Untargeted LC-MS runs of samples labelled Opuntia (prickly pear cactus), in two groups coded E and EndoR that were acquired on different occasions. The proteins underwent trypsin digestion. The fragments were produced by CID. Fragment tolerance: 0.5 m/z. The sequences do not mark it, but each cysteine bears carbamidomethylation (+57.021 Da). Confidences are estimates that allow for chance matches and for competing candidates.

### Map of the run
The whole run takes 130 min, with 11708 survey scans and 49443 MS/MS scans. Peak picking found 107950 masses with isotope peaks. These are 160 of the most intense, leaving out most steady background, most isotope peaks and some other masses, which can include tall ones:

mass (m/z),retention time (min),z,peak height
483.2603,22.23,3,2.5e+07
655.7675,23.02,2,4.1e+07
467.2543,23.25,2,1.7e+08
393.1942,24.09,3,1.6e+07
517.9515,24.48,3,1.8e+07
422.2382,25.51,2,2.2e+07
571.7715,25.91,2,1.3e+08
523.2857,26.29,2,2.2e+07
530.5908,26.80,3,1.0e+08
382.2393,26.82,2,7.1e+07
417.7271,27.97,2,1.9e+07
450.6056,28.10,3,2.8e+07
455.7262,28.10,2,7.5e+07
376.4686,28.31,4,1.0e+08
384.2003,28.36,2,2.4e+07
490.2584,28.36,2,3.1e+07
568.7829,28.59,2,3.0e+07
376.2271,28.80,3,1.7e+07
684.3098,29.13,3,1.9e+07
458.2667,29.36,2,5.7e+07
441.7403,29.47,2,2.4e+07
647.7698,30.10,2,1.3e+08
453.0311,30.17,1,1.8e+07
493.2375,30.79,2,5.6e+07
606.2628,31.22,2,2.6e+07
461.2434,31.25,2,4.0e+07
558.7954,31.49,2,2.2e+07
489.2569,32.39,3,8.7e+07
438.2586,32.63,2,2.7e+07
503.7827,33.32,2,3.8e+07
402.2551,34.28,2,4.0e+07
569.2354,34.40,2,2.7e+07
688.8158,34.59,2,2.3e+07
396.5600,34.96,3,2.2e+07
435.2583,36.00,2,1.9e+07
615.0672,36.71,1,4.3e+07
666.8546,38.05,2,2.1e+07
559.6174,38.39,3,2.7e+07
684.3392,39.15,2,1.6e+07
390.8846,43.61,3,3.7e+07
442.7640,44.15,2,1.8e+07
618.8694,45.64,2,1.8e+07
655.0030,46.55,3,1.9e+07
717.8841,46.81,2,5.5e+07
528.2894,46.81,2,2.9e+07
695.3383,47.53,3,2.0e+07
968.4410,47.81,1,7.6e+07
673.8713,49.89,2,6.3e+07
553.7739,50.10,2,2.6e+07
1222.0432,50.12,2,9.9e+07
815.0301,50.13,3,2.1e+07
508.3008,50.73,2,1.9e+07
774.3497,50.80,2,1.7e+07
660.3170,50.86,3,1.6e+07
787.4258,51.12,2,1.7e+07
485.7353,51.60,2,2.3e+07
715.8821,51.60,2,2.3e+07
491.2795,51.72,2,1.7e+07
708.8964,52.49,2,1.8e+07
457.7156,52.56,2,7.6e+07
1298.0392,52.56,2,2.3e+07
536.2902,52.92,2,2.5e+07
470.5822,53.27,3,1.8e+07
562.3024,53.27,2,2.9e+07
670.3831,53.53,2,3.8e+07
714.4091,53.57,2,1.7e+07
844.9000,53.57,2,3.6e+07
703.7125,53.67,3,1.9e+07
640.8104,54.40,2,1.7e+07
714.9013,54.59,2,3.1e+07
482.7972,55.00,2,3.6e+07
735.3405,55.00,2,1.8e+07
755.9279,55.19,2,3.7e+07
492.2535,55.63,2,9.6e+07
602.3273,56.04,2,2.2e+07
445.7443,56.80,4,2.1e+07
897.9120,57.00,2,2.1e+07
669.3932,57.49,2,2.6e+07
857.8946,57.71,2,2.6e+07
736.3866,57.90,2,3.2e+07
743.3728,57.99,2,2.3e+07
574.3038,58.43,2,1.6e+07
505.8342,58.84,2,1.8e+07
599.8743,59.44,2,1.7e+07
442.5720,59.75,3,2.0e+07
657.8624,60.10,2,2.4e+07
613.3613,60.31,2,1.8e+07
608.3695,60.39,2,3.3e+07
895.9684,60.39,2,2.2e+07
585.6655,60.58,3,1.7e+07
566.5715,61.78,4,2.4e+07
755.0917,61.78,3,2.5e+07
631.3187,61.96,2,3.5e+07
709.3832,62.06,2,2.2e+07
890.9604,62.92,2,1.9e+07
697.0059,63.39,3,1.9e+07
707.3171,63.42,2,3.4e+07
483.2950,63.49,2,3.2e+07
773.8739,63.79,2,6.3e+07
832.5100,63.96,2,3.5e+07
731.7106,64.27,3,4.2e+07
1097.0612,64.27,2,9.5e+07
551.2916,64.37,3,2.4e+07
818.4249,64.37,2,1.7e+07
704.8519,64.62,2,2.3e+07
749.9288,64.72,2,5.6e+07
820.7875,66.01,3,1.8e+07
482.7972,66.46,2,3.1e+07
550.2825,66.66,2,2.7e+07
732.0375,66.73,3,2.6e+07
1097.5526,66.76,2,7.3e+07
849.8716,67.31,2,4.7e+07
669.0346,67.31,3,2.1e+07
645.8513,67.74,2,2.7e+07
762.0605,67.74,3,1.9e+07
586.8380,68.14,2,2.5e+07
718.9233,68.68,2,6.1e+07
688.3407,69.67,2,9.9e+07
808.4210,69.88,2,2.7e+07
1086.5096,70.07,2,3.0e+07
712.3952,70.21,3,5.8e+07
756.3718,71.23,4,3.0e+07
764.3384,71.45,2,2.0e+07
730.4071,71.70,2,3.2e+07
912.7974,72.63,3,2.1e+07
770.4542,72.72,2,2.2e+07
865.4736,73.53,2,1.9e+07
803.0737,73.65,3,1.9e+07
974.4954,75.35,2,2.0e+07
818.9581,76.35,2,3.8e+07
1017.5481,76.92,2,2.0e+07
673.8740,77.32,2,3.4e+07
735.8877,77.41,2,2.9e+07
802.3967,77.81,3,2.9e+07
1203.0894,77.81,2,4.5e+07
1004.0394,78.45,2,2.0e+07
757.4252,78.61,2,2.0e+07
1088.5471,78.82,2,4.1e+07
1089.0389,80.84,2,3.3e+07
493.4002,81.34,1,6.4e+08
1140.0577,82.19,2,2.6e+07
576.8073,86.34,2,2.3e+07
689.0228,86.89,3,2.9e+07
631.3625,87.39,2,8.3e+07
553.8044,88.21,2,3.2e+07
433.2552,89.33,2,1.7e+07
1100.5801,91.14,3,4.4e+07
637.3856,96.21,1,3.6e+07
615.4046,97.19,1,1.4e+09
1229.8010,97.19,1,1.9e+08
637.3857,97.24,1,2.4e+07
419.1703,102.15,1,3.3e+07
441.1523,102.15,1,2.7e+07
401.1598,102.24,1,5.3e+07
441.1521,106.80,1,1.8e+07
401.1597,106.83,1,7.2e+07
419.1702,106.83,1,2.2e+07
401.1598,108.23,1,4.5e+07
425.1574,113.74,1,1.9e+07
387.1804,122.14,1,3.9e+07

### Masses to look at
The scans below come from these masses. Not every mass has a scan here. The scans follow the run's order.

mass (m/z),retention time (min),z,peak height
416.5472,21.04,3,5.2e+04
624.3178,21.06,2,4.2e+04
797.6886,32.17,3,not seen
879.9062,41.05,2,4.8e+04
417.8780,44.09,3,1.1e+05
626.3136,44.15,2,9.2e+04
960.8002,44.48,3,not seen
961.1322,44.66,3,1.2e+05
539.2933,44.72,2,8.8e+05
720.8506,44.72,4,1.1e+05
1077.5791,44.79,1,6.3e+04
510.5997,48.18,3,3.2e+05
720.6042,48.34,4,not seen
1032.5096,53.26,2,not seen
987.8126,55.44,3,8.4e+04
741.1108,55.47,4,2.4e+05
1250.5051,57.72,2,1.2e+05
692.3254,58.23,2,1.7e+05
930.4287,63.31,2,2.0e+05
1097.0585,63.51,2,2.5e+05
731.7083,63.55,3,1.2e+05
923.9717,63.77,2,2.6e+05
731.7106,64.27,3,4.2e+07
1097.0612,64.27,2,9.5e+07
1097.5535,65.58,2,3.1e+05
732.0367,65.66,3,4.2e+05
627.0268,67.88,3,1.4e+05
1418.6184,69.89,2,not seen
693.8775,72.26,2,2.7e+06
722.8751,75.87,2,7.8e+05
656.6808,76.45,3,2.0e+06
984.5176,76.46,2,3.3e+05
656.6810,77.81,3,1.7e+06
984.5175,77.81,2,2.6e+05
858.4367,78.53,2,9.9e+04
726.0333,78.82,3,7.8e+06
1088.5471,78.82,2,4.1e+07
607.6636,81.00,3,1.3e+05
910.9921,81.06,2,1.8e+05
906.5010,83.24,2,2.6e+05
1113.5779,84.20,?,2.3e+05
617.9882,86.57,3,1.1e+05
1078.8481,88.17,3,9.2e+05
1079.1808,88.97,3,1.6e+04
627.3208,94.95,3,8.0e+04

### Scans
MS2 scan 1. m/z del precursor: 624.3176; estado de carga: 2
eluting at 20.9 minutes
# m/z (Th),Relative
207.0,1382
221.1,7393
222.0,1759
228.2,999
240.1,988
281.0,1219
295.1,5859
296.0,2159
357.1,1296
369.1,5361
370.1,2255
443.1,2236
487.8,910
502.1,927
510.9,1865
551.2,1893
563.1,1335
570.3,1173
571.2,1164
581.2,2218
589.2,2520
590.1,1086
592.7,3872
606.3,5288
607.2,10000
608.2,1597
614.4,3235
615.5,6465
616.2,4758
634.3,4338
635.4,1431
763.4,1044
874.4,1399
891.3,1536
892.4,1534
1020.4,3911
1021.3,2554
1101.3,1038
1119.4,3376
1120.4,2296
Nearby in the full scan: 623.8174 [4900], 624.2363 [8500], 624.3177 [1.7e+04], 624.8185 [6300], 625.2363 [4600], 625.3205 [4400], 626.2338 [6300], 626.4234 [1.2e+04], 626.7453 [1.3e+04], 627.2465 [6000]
Marked peaks: 634.3: y5+, 763.4: y6+, 891.3: y7+, 1020.4: y8+, 510.9: y8++, 1119.4: y9+, 228.2: b2+, 357.1: b3+, 614.4: b5+, 1101.3: b9+, 874.4: y7-NH3+, 551.2: b9++ or y9-H2O++, 615.5: parent-H2O++, 635.4: y5+ iso1, 1021.3: y8+ iso1, 1120.4: y9+ iso1
Candidates:
1. KVEQEPNFEK | very high, 99%

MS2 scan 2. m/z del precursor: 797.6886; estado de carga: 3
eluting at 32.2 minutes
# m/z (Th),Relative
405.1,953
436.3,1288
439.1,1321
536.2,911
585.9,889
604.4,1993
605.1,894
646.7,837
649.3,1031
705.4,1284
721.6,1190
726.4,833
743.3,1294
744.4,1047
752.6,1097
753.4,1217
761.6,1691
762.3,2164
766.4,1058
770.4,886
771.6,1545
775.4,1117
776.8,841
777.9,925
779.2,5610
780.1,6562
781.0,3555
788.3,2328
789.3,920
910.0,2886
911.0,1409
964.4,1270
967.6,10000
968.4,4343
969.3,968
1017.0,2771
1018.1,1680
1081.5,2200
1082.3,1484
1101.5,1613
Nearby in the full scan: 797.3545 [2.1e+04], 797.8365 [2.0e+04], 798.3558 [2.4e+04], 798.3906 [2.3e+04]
Marked peaks: 646.7: y12++, 910.0: y17++, 967.6: y18++, 1017.0: y19++, 721.6: y20+++, 585.9: b11++, 788.3: y7-NH3+, 1101.5: y10-H2O+, 439.1: b4-H2O+ or y8++, 1081.5: y20++ or b10-H2O+, 789.3: y7-NH3+ iso1
Candidates:
1. EVEVDDDPAEATKDAQDGQTEK isolated at M+1 | high, 90%

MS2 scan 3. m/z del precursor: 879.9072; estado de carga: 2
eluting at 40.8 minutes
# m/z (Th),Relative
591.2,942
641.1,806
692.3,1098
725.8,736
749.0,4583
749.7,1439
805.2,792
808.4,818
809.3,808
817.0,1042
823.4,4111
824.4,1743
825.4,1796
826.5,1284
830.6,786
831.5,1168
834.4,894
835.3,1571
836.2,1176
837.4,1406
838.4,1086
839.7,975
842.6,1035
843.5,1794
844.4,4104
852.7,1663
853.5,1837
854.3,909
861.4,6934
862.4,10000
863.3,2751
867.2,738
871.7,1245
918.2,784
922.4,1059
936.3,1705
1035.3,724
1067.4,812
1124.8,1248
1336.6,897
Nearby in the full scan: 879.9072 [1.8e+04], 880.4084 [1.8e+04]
Marked peaks: 591.2: y6+, 692.3: y7+, 823.4: y8+, 922.4: y9+, 1336.6: y13+, 749.0: y14++, 830.6: y15++, 837.4: b7+, 936.3: b8+, 1067.4: b9+, 918.2: b8-H2O+, 824.4: y8+ iso1
Candidates:
1. VYCN[+0.9840]GELVMTTGGTQK | high, 95%

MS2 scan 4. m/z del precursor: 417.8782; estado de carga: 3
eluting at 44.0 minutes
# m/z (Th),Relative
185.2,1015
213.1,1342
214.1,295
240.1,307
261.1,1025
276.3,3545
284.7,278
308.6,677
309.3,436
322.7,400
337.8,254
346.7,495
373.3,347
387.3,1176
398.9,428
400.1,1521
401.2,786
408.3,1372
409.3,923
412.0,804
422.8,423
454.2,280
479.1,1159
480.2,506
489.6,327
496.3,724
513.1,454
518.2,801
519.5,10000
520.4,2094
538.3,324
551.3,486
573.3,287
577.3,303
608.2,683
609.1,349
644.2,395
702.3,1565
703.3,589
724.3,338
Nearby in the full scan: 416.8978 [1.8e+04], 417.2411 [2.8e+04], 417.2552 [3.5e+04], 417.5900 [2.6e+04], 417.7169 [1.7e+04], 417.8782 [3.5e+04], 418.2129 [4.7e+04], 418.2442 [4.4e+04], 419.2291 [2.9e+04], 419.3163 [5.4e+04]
Marked peaks: 261.1: y3+, 408.3: y4+, 479.1: y5+, 240.1: y5++, 608.2: y6+, 400.1: b3+, 513.1: b4+, 644.2: b5+, 322.7: b5++, 387.3: b6++, 422.8: b7++, 412.0: parent-H2O+++, 480.2: y5+ iso1, 609.1: y6+ iso1
Candidates:
1. YHVLMEAFGGK | very high, 99%

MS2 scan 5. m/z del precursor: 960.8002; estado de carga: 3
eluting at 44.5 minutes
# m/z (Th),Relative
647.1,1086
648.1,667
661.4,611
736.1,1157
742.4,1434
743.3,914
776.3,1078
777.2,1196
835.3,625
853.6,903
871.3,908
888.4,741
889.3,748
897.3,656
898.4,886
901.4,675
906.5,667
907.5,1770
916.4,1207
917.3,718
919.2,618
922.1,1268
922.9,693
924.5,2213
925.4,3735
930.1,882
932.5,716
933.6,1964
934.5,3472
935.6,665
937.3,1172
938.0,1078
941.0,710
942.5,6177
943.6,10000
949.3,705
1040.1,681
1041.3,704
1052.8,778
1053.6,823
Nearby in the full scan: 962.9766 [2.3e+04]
Marked peaks: no ion series assigned
Candidates: no peptide assigned

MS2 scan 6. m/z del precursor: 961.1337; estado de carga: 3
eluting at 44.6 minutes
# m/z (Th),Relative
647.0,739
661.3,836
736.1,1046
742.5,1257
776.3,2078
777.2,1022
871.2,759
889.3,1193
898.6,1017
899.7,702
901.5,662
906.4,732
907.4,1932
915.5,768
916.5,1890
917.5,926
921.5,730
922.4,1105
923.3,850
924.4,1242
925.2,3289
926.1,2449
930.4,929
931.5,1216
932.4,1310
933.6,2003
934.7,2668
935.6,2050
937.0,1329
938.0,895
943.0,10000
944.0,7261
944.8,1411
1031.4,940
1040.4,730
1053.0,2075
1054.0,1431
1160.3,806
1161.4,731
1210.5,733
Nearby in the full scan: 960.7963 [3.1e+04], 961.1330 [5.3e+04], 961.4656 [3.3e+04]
Marked peaks: 925.2: y17++, 1053.0: y20++, 661.3: b5+, 776.3: b6+, 932.4: b8+, 1031.4: b9+, 1210.5: b22++, 915.5: b8-NH3+, 1160.3: y22++ or b10+, 777.2: b6+ iso1
Candidates:
1. RYEIVN[+0.9840]GVVEVEGAANETTKEEGEEK isolated at M+1 | moderate, 65%

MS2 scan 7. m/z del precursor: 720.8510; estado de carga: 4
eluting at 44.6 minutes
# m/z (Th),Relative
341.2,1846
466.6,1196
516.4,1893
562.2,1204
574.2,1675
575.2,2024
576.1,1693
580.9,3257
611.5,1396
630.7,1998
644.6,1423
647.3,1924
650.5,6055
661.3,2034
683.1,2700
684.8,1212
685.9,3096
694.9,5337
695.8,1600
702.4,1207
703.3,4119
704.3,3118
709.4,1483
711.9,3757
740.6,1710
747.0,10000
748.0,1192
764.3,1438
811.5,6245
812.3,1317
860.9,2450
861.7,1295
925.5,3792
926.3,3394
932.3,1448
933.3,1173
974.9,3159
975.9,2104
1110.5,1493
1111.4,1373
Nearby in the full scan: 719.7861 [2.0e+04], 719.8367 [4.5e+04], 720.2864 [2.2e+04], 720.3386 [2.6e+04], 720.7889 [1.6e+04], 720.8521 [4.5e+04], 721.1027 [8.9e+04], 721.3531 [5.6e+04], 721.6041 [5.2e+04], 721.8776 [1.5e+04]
Marked peaks: 647.3: y11++, 683.1: y12++, 747.0: y14++, 811.5: y15++, 860.9: y16++, 925.5: y17++, 974.9: y18++, 650.5: y18+++, 1110.5: y21++, 562.2: b4+, 661.3: b5+, 516.4: b9++, 580.9: b10++, 630.7: b11++, 694.9: b12++, 764.3: b21+++, 709.4: y13-H2O++, 702.4: y6-H2O+ or y20+++, 932.3: b8+ or y8-NH3+
Candidates:
1. RYEIVN[+0.9840]GVVEVEGAANETTKEEGEEK | high, 85%

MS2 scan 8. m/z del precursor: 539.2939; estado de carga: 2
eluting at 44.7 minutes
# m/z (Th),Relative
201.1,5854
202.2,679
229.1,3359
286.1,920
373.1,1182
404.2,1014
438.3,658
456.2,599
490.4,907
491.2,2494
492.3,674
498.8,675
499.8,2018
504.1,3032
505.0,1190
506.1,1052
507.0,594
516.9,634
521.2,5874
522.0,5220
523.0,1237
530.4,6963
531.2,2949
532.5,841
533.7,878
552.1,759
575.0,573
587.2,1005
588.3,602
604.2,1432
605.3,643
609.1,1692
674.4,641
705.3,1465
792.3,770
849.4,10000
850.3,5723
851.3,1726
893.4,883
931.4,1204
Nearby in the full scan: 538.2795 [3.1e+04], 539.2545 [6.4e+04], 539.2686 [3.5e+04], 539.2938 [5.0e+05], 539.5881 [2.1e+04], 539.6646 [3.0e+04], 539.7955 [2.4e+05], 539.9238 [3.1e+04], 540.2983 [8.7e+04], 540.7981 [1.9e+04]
Marked peaks: 404.2: y4+, 491.2: y5+, 604.2: y6+, 705.3: y7+, 792.3: y8+, 849.4: y9+, 229.1: b2+, 286.1: b3+, 373.1: b4+, 587.2: b6+, 674.4: b7+, 931.4: b10+, 456.2: b5-H2O+, 201.1: a2+, 530.4: parent-H2O++, 492.3: y5+ iso1, 605.3: y6+ iso1, 850.3: y9+ iso1
Candidates:
1. DIGSTLSSAVK | very high, 99%

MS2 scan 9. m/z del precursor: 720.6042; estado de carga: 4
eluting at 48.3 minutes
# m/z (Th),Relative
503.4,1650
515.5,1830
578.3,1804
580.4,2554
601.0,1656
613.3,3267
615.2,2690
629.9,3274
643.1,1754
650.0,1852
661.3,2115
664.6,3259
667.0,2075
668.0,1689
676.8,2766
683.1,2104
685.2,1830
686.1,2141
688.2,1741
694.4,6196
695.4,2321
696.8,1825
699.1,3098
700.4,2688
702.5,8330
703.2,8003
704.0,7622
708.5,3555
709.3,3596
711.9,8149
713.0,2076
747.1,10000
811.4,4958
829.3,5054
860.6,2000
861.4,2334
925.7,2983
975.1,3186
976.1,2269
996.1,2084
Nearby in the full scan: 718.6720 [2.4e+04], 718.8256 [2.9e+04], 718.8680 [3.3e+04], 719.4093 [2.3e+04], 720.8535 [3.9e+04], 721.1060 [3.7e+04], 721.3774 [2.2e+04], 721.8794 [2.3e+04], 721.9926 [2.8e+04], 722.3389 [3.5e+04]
Against scan 7, this peptide measures about 0.99 Da lighter. Recurring here: scan 7's b5+, b10++, b12++, y14++, y17++ and y18++.
Marked peaks: 747.1: y14++, 925.7: y17++, 975.1: y18++, 702.5: y20+++, 661.3: b5+, 580.4: b10++, 629.9: b11++, 694.4: b12++, 811.4: y15++ or y23+++
Candidates:
1. RYEIVNGVVEVEGAANETTKEEGEEK | high, 90%

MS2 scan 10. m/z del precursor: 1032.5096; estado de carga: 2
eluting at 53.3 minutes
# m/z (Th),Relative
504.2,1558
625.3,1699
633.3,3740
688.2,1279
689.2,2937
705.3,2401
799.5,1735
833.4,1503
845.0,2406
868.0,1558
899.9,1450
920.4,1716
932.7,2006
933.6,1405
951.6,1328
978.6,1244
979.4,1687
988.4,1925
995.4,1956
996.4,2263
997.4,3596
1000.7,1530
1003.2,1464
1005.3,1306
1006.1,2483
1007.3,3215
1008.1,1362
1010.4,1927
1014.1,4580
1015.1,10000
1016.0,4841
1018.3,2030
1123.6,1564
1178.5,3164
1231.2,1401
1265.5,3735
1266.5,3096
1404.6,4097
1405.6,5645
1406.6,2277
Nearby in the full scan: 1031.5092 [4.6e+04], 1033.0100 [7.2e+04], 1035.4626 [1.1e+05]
Marked peaks: 504.2: y4+, 633.3: y5+, 833.4: y7+, 920.4: y8+, 1007.3: y9+, 1178.5: y11+, 1265.5: y12+, 868.0: y16++, 932.7: y17++, 799.5: b7+, 1008.1: y9+ iso1, 1266.5: y12+ iso1
Candidates:
1. SIELQEVSGNSSTVESLER | very high, 99%

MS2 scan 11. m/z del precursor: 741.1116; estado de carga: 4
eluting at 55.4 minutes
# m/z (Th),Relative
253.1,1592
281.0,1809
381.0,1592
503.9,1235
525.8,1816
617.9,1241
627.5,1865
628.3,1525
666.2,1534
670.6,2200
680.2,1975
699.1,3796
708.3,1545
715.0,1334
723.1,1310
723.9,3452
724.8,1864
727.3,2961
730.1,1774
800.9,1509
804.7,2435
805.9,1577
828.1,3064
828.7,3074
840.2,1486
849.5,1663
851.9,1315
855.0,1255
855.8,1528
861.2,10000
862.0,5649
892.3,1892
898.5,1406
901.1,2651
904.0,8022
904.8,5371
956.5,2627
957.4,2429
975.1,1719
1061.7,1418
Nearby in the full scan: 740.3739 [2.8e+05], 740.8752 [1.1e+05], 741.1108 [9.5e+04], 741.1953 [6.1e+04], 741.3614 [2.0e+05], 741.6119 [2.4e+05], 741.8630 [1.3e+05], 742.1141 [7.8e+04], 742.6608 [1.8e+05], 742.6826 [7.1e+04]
Marked peaks: 253.1: y2+, 381.0: y3+, 680.2: y6+, 840.2: y7+, 525.8: y9++, 956.5: b17++, 1061.7: b19++, 828.1: b22+++, 861.2: b23+++, 904.0: b24+++, 804.7: b14++ or y21+++
Candidates:
1. AFHPPYKPSNDLIQSTDPICEAVQPH | high, 90%

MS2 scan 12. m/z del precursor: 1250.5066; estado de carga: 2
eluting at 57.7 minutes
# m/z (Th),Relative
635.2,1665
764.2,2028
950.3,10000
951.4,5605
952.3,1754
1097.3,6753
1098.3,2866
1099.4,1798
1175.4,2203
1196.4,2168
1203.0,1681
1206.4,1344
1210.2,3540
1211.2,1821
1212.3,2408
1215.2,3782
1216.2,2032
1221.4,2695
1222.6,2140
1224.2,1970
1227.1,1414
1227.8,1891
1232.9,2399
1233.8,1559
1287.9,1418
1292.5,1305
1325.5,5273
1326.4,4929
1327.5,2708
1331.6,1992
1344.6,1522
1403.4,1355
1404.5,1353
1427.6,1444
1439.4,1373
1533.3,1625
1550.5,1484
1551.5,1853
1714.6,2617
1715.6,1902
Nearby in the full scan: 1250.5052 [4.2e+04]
Marked peaks: 635.2: y5+, 764.2: y6+, 950.3: y8+, 1097.3: y9+, 1325.5: y11+, 1215.2: y22++, 1175.4: b12+, 1403.4: b14+, 1550.5: b15+, 951.4: y8+ iso1, 1098.3: y9+ iso1, 1326.4: y11+ iso1, 1404.5: b14+ iso1
Candidates:
1. ASAAADDDDDDIDLFGEETEEEK | high, 90%

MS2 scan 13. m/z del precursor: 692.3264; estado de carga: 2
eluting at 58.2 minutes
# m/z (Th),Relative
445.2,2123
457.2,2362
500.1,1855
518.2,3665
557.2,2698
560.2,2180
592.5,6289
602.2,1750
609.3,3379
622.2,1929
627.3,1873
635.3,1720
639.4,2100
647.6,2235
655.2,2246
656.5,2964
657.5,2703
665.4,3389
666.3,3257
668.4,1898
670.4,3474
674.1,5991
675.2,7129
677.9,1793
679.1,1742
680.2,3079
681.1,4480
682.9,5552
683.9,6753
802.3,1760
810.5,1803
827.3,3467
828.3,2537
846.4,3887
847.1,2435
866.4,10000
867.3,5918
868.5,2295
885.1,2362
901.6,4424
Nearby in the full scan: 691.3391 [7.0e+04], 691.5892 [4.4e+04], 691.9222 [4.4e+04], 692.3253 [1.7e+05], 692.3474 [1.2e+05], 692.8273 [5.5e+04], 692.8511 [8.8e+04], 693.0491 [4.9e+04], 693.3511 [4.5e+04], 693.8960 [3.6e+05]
Marked peaks: 622.2: y6+, 866.4: y8+, 518.2: b5+, 500.1: b5-H2O+, 867.3: y8+ iso1
Candidates:
1. ASDDEPFSGLAFK | very low, 35%

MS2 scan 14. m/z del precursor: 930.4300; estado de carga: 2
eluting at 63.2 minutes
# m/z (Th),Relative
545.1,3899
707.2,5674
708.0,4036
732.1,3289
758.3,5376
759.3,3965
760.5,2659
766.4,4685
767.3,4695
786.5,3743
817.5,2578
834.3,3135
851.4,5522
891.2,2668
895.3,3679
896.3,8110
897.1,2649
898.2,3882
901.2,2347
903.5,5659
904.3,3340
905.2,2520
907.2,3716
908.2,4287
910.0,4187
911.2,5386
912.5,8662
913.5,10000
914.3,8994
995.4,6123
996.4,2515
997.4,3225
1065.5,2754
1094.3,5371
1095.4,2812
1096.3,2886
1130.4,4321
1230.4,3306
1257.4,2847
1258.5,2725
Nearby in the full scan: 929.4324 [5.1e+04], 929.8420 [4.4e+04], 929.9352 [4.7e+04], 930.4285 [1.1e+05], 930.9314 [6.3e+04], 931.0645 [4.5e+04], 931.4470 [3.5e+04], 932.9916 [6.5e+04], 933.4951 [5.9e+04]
Marked peaks: 767.3: y6+, 896.3: y7+, 995.4: y8+, 1094.3: y9+, 1257.4: y10+, 851.4: y14++, 766.4: b7+, 1065.5: a10+, 897.1: y7+ iso1, 996.4: y8+ iso1, 1095.4: y9+ iso1, 1258.5: y10+ iso1
Candidates:
1. SAEN[+0.9840]SLYVVEGMQFER | moderate, 75%

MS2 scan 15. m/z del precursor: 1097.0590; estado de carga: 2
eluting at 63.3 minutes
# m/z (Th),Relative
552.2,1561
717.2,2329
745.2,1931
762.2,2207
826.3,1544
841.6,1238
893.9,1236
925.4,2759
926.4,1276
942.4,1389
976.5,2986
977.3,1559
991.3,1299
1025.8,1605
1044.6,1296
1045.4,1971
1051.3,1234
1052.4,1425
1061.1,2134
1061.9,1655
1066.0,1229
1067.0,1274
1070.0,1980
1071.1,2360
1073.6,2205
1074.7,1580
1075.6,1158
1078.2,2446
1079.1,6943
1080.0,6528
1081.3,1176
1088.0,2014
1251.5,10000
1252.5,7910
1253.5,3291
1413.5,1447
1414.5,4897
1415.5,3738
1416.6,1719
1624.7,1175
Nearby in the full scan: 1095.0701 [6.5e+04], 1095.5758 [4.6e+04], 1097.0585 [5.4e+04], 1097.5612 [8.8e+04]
Marked peaks: 991.3: y8+, 1251.5: y10+, 1414.5: y11+, 1624.7: y13+, 841.6: y14++, 976.5: y17++, 942.4: b9+, 826.3: y7-H2O+, 552.2: b6-NH3+, 762.2: b8-NH3+, 925.4: b9-NH3+, 1088.0: parent-H2O++, 926.4: b9-NH3+ iso1, 1252.5: y10+ iso1, 1415.5: y11+ iso1
Candidates:
1. QIGVNGPIYPYFQQGQLDR | high, 90%

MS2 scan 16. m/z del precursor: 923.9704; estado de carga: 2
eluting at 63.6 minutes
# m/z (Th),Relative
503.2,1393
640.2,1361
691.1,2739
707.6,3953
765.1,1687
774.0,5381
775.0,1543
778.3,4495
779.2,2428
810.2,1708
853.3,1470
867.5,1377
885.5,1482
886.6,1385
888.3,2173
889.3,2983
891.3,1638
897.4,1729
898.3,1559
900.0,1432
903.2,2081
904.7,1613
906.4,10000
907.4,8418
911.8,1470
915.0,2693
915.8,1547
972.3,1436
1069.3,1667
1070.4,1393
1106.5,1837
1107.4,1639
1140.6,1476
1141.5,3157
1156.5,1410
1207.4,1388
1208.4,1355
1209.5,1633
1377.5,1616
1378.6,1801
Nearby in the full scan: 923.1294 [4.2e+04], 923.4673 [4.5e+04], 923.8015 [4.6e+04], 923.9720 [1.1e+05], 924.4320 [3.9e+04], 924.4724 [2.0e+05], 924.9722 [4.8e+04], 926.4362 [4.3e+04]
Marked peaks: 503.2: y4+, 691.1: y6+, 778.3: y7+, 906.4: y8+, 1106.5: y10+, 1207.4: y11+, 1377.5: y13+, 774.0: y15++, 640.2: b7+, 1069.3: b11+, 1156.5: b12+, 888.3: y8-H2O+, 889.3: y8-NH3+, 810.2: b9-H2O+, 915.0: parent-H2O++, 779.2: y7+ iso1, 1070.4: b11+ iso1
Candidates:
1. GLEAVGLTSLQSGMDNVR | high, 90%

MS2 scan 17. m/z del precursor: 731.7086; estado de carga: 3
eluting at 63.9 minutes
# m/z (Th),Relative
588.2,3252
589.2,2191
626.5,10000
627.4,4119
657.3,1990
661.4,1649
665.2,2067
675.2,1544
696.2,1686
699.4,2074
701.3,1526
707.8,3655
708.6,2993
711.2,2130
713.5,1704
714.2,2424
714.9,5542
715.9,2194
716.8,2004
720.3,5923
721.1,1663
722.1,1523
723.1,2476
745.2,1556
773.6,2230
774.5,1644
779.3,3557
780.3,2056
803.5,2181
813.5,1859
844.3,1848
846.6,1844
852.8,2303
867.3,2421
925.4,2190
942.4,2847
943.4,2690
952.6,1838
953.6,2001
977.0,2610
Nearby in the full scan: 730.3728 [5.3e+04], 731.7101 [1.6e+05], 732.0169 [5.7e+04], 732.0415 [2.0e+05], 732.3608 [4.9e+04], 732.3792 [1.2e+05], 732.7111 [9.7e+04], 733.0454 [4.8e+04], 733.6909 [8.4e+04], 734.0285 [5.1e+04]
Marked peaks: 588.2: y5+, 844.3: y7+, 626.5: y10++, 707.8: y11++, 779.3: b8+, 942.4: b9+, 675.2: b12++, 803.5: b14++, 952.6: b17++, 780.3: b8+ iso1
Candidates:
1. QIGVNGPIYPYFQQGQLDR | high, 90%

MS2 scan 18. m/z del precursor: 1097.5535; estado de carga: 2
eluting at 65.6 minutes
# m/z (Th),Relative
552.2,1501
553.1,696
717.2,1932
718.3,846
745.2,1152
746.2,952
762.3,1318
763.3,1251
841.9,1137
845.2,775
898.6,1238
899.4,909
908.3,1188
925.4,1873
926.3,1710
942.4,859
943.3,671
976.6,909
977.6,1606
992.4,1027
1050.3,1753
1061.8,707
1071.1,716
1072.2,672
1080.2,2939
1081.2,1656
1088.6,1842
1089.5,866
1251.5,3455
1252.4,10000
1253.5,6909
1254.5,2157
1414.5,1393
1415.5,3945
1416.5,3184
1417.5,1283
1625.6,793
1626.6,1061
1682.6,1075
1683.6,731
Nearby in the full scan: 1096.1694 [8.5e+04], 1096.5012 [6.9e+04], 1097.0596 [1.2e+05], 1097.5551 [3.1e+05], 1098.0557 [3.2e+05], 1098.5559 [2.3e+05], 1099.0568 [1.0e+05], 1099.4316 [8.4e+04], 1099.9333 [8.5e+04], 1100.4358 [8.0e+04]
Marked peaks: 717.2: y6+, 845.2: y7+, 992.4: y8+, 1252.4: y10+, 1415.5: y11+, 1625.6: y13+, 1682.6: y14+, 841.9: y14++, 942.4: b9+, 552.2: b6-NH3+, 762.3: b8-NH3+, 925.4: b9-NH3+, 1088.6: parent-H2O++, 553.1: b6-NH3+ iso1, 718.3: y6+ iso1, 1253.5: y10+ iso1, 1416.5: y11+ iso1, 1683.6: y14+ iso1
Candidates:
1. QIGVNGPIYPYFQQGQ[+0.9840]LDR | low, 45%
2. QIGVNGPIYPYFQQ[+0.9840]GQLDR | low, 40%
3. QIGVNGPIYPYFQ[+0.9840]QGQLDR | very low, 5%

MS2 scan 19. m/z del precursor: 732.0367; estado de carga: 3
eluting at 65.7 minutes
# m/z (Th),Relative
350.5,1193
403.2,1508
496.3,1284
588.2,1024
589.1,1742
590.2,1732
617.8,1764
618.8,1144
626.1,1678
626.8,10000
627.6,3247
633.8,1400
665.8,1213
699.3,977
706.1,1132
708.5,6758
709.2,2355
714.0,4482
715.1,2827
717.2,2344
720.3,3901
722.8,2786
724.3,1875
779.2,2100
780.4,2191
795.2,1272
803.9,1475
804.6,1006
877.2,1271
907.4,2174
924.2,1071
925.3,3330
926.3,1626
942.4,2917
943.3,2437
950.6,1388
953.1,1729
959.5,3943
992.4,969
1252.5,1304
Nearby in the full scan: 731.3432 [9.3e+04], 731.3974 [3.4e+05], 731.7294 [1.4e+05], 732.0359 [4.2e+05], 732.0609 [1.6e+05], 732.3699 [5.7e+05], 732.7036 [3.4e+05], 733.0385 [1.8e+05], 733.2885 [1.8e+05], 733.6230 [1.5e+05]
Relative to scan 17, the neutral mass is about 0.98 Da heavier. Recurring here: that scan's b8+, b9+, b14++, b17++, y5+ and y10++.
Marked peaks: 403.2: y3+, 588.2: y5+, 717.2: y6+, 992.4: y8+, 1252.5: y10+, 626.8: y10++, 708.5: y11++, 779.2: b8+, 942.4: b9+, 803.9: b14++, 953.1: b17++, 617.8: y10-H2O++, 699.3: y6-H2O+ or y11-H2O++
Candidates:
1. QIGVNGPIYPYFQQ[+0.9840]GQLDR | moderate, 65%
2. QIGVNGPIYPYFQQGQ[+0.9840]LDR | very low, 15%
3. QIGVNGPIYPYFQ[+0.9840]QGQLDR | very low, 5%

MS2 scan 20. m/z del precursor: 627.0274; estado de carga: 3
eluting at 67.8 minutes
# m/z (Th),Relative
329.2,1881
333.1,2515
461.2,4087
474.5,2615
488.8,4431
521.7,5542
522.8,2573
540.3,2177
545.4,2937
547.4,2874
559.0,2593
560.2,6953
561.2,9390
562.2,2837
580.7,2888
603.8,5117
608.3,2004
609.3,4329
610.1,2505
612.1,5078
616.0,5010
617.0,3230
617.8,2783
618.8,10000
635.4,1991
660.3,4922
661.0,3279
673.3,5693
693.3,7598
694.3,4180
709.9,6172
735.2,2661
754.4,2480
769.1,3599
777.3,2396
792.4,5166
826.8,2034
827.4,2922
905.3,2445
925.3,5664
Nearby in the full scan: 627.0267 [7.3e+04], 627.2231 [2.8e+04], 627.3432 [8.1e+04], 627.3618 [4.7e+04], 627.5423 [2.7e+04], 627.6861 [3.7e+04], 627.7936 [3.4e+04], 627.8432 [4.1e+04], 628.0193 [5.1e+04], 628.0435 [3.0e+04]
Marked peaks: no ion series assigned
Candidates: not identified

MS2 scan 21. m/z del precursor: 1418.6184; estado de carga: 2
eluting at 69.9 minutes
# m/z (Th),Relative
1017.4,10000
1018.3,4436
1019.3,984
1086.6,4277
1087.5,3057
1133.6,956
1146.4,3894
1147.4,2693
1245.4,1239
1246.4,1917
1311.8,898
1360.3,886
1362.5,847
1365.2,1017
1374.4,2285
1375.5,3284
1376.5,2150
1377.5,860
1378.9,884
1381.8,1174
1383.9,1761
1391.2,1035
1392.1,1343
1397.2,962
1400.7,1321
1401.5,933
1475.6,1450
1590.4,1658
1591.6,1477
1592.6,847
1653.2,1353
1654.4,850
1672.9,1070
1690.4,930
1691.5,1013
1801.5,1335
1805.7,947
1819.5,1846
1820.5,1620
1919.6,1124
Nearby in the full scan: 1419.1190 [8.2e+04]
Marked peaks: 1017.4: y9+, 1146.4: y10+, 1245.4: y11+, 1374.4: y12+, 1475.6: y13+, 1590.4: y14+, 1919.6: y17+, 1375.5: y25++, 1246.4: b12+, 1690.4: b16+, 1819.5: b17+, 1801.5: b17-H2O+, 1018.3: y9+ iso1, 1147.4: y10+ iso1, 1691.5: b16+ iso1, 1820.5: b17+ iso1
Candidates:
1. SDTDAENLADTLDTEVEPSSSSYFSR | high, 90%

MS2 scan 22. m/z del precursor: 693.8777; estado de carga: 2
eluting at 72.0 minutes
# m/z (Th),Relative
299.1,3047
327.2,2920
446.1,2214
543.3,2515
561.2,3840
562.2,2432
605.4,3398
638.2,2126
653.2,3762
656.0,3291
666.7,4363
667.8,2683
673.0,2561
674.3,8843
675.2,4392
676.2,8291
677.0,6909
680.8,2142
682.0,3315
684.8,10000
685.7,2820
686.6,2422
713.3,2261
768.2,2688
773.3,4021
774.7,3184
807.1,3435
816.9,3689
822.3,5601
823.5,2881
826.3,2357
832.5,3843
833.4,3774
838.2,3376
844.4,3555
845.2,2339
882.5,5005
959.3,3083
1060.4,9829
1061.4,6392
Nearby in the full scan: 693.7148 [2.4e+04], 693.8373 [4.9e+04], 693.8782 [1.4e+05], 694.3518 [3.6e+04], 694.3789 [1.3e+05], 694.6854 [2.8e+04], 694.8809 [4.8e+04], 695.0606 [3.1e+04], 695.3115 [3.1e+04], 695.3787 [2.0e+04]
Marked peaks: 446.1: y4+, 561.2: y5+, 674.3: y6+, 773.3: y7+, 844.4: y8+, 959.3: y9+, 1060.4: y10+, 327.2: b4+, 713.3: b8+, 826.3: b9+, 299.1: a4+, 684.8: parent-H2O++, 675.2: y6+ iso1, 1061.4: y10+ iso1
Candidates:
1. GLGVTDAVLDALDK | very high, 99%

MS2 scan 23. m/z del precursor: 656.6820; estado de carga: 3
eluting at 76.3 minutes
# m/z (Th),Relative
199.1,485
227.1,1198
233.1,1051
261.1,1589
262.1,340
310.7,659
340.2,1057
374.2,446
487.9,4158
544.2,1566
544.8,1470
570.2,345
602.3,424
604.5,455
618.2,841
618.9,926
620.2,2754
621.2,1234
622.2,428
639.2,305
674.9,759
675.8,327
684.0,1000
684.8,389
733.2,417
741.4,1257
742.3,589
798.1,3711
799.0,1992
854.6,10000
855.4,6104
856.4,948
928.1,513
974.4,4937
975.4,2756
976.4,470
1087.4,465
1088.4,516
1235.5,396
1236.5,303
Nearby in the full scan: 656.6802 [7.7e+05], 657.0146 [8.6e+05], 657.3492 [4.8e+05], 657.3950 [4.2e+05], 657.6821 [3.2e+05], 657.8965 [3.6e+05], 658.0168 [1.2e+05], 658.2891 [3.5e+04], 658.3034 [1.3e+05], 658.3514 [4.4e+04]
Marked peaks: 620.2: y5+, 310.7: y5++, 733.2: y6+, 684.0: y11++, 741.4: y12++, 798.1: y13++, 570.2: y14+++, 928.1: y15++, 374.2: b3+, 1088.4: b9+, 544.8: b9++, 1235.5: b10+, 618.2: b10++, 233.1: a2+, 261.1: y2+ or b2+, 854.6: y14++ or b14++, 621.2: y5+ iso1, 1236.5: b10+ iso1
Candidates:
1. LFIIDYHDAFLPYVNK | very high, 99%

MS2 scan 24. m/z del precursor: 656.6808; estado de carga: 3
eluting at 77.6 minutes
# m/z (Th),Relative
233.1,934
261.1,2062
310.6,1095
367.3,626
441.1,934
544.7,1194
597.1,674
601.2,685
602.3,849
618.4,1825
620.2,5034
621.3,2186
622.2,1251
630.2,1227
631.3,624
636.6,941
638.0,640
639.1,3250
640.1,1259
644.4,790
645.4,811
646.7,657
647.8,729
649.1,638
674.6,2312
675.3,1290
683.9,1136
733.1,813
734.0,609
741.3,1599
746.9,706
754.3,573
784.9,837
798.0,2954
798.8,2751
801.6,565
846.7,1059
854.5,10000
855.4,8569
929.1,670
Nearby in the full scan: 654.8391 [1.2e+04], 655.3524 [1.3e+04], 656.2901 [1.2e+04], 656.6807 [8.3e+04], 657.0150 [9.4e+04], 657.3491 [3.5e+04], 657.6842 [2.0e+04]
Same precursor as scan 23. Recurring here: that scan's b9++, b10++, y5+, y5++, y11++, y12++ and y13++.
Marked peaks: 620.2: y5+, 310.6: y5++, 367.3: y6++, 683.9: y11++, 741.3: y12++, 798.0: y13++, 544.7: b9++, 618.4: b10++, 233.1: a2+, 261.1: y2+ or b2+, 602.3: b5+ or y10++, 854.5: y14++ or b14++, 621.3: y5+ iso1
Candidates:
1. LFIIDYHDAFLPYVNK | very high, 99%

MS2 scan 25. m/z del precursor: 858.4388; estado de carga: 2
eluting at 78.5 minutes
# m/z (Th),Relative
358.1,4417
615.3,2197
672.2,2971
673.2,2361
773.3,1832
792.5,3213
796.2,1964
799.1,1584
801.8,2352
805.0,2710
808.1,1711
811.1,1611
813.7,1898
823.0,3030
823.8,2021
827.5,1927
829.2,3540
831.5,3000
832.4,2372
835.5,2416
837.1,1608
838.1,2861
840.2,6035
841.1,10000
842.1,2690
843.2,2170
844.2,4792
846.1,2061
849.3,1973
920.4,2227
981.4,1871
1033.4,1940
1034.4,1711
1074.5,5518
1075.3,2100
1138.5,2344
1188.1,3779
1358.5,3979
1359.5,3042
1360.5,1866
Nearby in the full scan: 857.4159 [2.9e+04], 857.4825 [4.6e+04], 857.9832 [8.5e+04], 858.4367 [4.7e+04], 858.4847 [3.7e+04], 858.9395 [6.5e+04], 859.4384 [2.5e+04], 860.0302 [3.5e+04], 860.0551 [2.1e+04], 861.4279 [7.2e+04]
Marked peaks: 358.1: y3+, 615.3: y6+, 672.2: y7+, 773.3: y8+, 920.4: y9+, 1033.4: y10+, 796.2: b7+, 1358.5: b13+, 849.3: parent-H2O++, 1359.5: b13+ iso1
Candidates:
1. SDFSFVLFTGGLSNPK | high, 90%

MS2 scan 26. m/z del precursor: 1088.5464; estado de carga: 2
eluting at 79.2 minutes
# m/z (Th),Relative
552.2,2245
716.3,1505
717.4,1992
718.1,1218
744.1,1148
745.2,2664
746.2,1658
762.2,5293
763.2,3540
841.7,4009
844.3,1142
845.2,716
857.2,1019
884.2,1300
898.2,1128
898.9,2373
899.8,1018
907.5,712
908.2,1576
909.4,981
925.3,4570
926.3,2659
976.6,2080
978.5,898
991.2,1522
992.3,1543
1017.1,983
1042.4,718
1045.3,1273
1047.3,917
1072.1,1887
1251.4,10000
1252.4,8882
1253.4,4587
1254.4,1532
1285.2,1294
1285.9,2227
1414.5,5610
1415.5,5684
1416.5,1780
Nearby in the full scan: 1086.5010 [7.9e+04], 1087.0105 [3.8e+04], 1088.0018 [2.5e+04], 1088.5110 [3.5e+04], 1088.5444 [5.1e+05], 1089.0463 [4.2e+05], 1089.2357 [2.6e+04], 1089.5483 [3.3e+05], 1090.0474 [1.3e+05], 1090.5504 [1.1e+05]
Against scan 15, the neutral mass is about 17.03 Da lighter. Recurring here: that scan's y8+, y10+, y11+, y14++ and y17++. Moved by the same mass: scan 15's b9+ to 925.3.
Marked peaks: 716.3: y6+, 844.3: y7+, 991.2: y8+, 1251.4: y10+, 1414.5: y11+, 841.7: y14++, 976.6: y17++, 552.2: b6+, 762.2: b8+, 925.3: b9+, 744.1: b8-H2O+, 745.2: b8-NH3+, 907.5: b9-H2O+, 908.2: b9-NH3+, 746.2: b8-NH3+ iso1, 845.2: y7+ iso1, 909.4: b9-NH3+ iso1, 926.3: b9+ iso1, 1252.4: y10+ iso1, 1415.5: y11+ iso1
Candidates:
1. [-17.0265]-QIGVNGPIYPYFQQGQLDR | very high, 99%

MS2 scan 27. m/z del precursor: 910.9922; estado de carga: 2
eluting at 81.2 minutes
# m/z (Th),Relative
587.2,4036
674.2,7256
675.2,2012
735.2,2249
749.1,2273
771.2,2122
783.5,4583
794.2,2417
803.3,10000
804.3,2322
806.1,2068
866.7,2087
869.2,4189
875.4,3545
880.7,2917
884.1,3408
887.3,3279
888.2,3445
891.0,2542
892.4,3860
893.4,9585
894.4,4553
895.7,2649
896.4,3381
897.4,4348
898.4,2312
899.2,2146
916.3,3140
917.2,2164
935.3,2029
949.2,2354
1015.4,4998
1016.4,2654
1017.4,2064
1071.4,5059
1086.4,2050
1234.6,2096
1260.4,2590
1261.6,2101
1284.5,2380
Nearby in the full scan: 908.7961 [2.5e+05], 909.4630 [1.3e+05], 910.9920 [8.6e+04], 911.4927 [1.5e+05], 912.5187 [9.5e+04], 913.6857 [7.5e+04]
Marked peaks: 587.2: y5+, 674.2: y6+, 803.3: y7+, 916.3: y8+, 1015.4: y9+, 1086.4: y10+, 1260.4: y12+, 735.2: b7+, 806.1: b8+, 1234.6: b12+, 887.3: b9-H2O+, 675.2: y6+ iso1, 804.3: y7+ iso1, 917.2: y8+ iso1, 1016.4: y9+ iso1, 1261.6: y12+ iso1
Candidates:
1. SVNFLSSAVLESDAILR | high, 90%

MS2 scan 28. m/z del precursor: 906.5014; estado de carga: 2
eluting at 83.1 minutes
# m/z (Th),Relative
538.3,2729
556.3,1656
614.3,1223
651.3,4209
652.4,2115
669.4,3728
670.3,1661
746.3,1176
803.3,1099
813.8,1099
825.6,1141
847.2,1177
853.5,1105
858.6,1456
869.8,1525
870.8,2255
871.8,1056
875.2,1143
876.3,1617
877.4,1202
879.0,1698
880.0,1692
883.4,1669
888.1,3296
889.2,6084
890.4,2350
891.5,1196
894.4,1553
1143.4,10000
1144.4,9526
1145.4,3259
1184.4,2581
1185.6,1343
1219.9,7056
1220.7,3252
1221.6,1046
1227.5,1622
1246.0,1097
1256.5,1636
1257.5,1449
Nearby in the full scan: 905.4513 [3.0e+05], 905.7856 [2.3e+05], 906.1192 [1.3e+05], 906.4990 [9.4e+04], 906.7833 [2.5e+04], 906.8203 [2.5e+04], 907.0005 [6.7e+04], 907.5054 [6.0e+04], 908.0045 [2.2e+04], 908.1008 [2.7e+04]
Marked peaks: 1143.4: y10+, 1256.5: y11+, 556.3: b5+, 669.4: b6+, 538.3: b5-H2O+, 651.3: b6-H2O+, 652.4: b6-H2O+ iso1, 670.3: b6+ iso1, 1257.5: y11+ iso1
Candidates:
1. TIEVLLPMLQLSDSPR | low, 60%

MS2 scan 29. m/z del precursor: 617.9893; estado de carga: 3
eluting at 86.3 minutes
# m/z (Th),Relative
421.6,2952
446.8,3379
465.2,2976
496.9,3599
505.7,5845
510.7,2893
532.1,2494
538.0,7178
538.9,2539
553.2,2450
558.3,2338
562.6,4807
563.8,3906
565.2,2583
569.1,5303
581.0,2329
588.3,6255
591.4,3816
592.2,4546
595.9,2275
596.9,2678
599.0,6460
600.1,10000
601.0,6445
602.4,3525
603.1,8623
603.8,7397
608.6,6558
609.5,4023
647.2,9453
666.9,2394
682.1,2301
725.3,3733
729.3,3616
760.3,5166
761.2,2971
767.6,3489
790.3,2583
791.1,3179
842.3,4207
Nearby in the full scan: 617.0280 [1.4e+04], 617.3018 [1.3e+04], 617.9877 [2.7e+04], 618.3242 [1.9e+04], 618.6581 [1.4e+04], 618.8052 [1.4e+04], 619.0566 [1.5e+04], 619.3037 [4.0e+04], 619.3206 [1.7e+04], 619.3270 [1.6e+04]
Marked peaks: 532.1: y4+, 647.2: y5+, 760.3: y6+, 505.7: y8++, 562.6: y9++, 729.3: b6+, 842.3: b7+, 421.6: b7++, 465.2: b8++, 603.1: b10++, 725.3: b12++, 553.2: y9-H2O++, 761.2: y6+ iso1
Candidates:
1. TQSWLLISYLDEDLR | high, 90%

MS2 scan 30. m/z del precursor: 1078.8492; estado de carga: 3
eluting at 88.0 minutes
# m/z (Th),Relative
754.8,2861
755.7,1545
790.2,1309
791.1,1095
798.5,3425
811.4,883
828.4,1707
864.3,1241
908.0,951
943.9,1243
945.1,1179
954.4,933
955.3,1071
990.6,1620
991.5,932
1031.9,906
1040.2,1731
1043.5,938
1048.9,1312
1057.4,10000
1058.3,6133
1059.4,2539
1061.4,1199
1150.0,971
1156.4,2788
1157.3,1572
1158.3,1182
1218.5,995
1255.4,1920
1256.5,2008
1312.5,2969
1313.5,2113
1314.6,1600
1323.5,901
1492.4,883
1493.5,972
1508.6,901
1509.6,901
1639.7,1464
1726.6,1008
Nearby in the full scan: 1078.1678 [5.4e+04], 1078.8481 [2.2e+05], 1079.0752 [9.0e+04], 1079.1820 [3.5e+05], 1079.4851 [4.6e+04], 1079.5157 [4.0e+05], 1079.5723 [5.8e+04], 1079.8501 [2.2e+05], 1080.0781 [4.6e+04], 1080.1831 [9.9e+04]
Marked peaks: 790.2: y6+, 1057.4: y9+, 1156.4: y10+, 1508.6: y14+, 754.8: y14++, 798.5: y15++, 1150.0: y21++, 1323.5: y24++, 1492.4: b13+, 1639.7: b14+, 1726.6: b15+, 864.3: b15++, 990.6: b18++, 1040.2: b19++, 811.4: b14-H2O++, 1058.3: y9+ iso1, 1157.3: y10+ iso1, 1493.5: b13+ iso1, 1509.6: y14+ iso1
Candidates:
1. NVDNFFAENEQLAFSPGVVVPGIYYSDDK | high, 90%

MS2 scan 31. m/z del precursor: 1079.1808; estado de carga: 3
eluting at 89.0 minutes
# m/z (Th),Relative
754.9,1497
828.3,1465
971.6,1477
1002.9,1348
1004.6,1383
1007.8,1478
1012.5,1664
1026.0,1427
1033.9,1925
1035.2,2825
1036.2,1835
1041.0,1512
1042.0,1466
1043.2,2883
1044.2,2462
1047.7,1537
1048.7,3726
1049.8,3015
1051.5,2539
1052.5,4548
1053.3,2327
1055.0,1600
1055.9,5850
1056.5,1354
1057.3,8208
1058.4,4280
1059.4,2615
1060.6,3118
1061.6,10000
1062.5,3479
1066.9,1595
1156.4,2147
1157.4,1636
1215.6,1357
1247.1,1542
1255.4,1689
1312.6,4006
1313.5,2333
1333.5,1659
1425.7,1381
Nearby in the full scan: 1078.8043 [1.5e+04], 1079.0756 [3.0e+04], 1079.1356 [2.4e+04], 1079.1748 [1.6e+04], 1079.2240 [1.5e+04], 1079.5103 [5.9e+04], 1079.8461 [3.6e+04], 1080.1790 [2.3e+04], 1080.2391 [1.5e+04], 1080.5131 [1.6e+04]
Marked peaks: 1057.3: y9+, 1156.4: y10+, 1255.4: y11+, 754.9: y14++, 1058.4: y9+ iso1, 1157.4: y10+ iso1
Candidates:
1. NVDNFFAENEQLAFSPGVVVPGIYYSDDK isolated at M+1 | low, 40%

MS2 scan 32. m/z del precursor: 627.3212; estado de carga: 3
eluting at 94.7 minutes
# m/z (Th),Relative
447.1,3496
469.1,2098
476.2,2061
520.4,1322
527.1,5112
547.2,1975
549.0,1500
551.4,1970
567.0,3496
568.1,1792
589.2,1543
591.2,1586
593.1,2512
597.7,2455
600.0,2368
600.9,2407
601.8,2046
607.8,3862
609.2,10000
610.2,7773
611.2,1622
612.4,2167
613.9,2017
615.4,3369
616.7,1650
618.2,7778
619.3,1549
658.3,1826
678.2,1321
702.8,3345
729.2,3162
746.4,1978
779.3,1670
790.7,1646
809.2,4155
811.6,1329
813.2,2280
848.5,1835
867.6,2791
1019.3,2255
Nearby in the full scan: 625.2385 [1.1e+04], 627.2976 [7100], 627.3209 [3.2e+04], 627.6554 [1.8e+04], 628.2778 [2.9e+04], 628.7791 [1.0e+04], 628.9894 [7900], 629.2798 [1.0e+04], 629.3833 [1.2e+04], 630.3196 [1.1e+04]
Marked peaks: 476.2: y4+, 547.2: y5+, 678.2: y6+, 779.3: y7+, 447.1: y8++, 520.4: y9++, 551.4: b10++, 702.8: b13++, 746.4: b14++, 867.6: b16++
Candidates:
1. DAINVEQAFLTMASEIK | high, 90%

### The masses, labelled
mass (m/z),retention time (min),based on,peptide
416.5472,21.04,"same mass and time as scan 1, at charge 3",KVEQEPNFEK
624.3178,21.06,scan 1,KVEQEPNFEK
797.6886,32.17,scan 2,EVEVDDDPAEATKDAQDGQTEK isolated at M+1
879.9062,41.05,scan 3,VYCN[+0.9840]GELVMTTGGTQK
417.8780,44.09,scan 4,YHVLMEAFGGK
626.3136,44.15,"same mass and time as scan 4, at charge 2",YHVLMEAFGGK
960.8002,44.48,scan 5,unassigned
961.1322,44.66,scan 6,RYEIVN[+0.9840]GVVEVEGAANETTKEEGEEK isolated at M+1 (uncertain)
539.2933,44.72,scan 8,DIGSTLSSAVK
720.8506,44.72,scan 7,RYEIVN[+0.9840]GVVEVEGAANETTKEEGEEK
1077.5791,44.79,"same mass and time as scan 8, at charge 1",DIGSTLSSAVK
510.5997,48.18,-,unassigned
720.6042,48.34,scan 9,RYEIVNGVVEVEGAANETTKEEGEEK
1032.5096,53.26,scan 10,SIELQEVSGNSSTVESLER
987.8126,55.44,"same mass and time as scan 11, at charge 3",AFHPPYKPSNDLIQSTDPICEAVQPH
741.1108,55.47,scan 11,AFHPPYKPSNDLIQSTDPICEAVQPH
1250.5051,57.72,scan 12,ASAAADDDDDDIDLFGEETEEEK
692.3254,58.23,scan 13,ASDDEPFSGLAFK (only a guess)
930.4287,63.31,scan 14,SAEN[+0.9840]SLYVVEGMQFER (uncertain)
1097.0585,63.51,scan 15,QIGVNGPIYPYFQQGQLDR
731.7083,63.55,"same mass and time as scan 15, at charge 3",QIGVNGPIYPYFQQGQLDR
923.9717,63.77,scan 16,GLEAVGLTSLQSGMDNVR
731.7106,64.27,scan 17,QIGVNGPIYPYFQQGQLDR
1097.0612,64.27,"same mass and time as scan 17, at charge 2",QIGVNGPIYPYFQQGQLDR
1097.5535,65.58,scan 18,QIGVNGPIYPYFQQGQ[+0.9840]LDR (site uncertain)
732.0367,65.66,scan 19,QIGVNGPIYPYFQQ[+0.9840]GQLDR (site uncertain)
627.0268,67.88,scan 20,unassigned
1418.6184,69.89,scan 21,SDTDAENLADTLDTEVEPSSSSYFSR
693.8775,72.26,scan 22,GLGVTDAVLDALDK
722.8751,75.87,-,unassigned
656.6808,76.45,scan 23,LFIIDYHDAFLPYVNK
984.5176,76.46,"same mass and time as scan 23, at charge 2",LFIIDYHDAFLPYVNK
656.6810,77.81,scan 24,LFIIDYHDAFLPYVNK
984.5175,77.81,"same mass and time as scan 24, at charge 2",LFIIDYHDAFLPYVNK
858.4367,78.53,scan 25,SDFSFVLFTGGLSNPK
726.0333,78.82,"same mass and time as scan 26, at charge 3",[-17.0265]-QIGVNGPIYPYFQQGQLDR
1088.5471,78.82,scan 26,[-17.0265]-QIGVNGPIYPYFQQGQLDR
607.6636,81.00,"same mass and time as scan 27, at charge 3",SVNFLSSAVLESDAILR
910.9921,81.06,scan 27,SVNFLSSAVLESDAILR
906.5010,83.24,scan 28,TIEVLLPMLQLSDSPR (uncertain)
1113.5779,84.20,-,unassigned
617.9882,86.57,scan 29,TQSWLLISYLDEDLR
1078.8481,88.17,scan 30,NVDNFFAENEQLAFSPGVVVPGIYYSDDK
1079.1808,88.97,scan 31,NVDNFFAENEQLAFSPGVVVPGIYYSDDK isolated at M+1 (only a guess)
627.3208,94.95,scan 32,DAINVEQAFLTMASEIK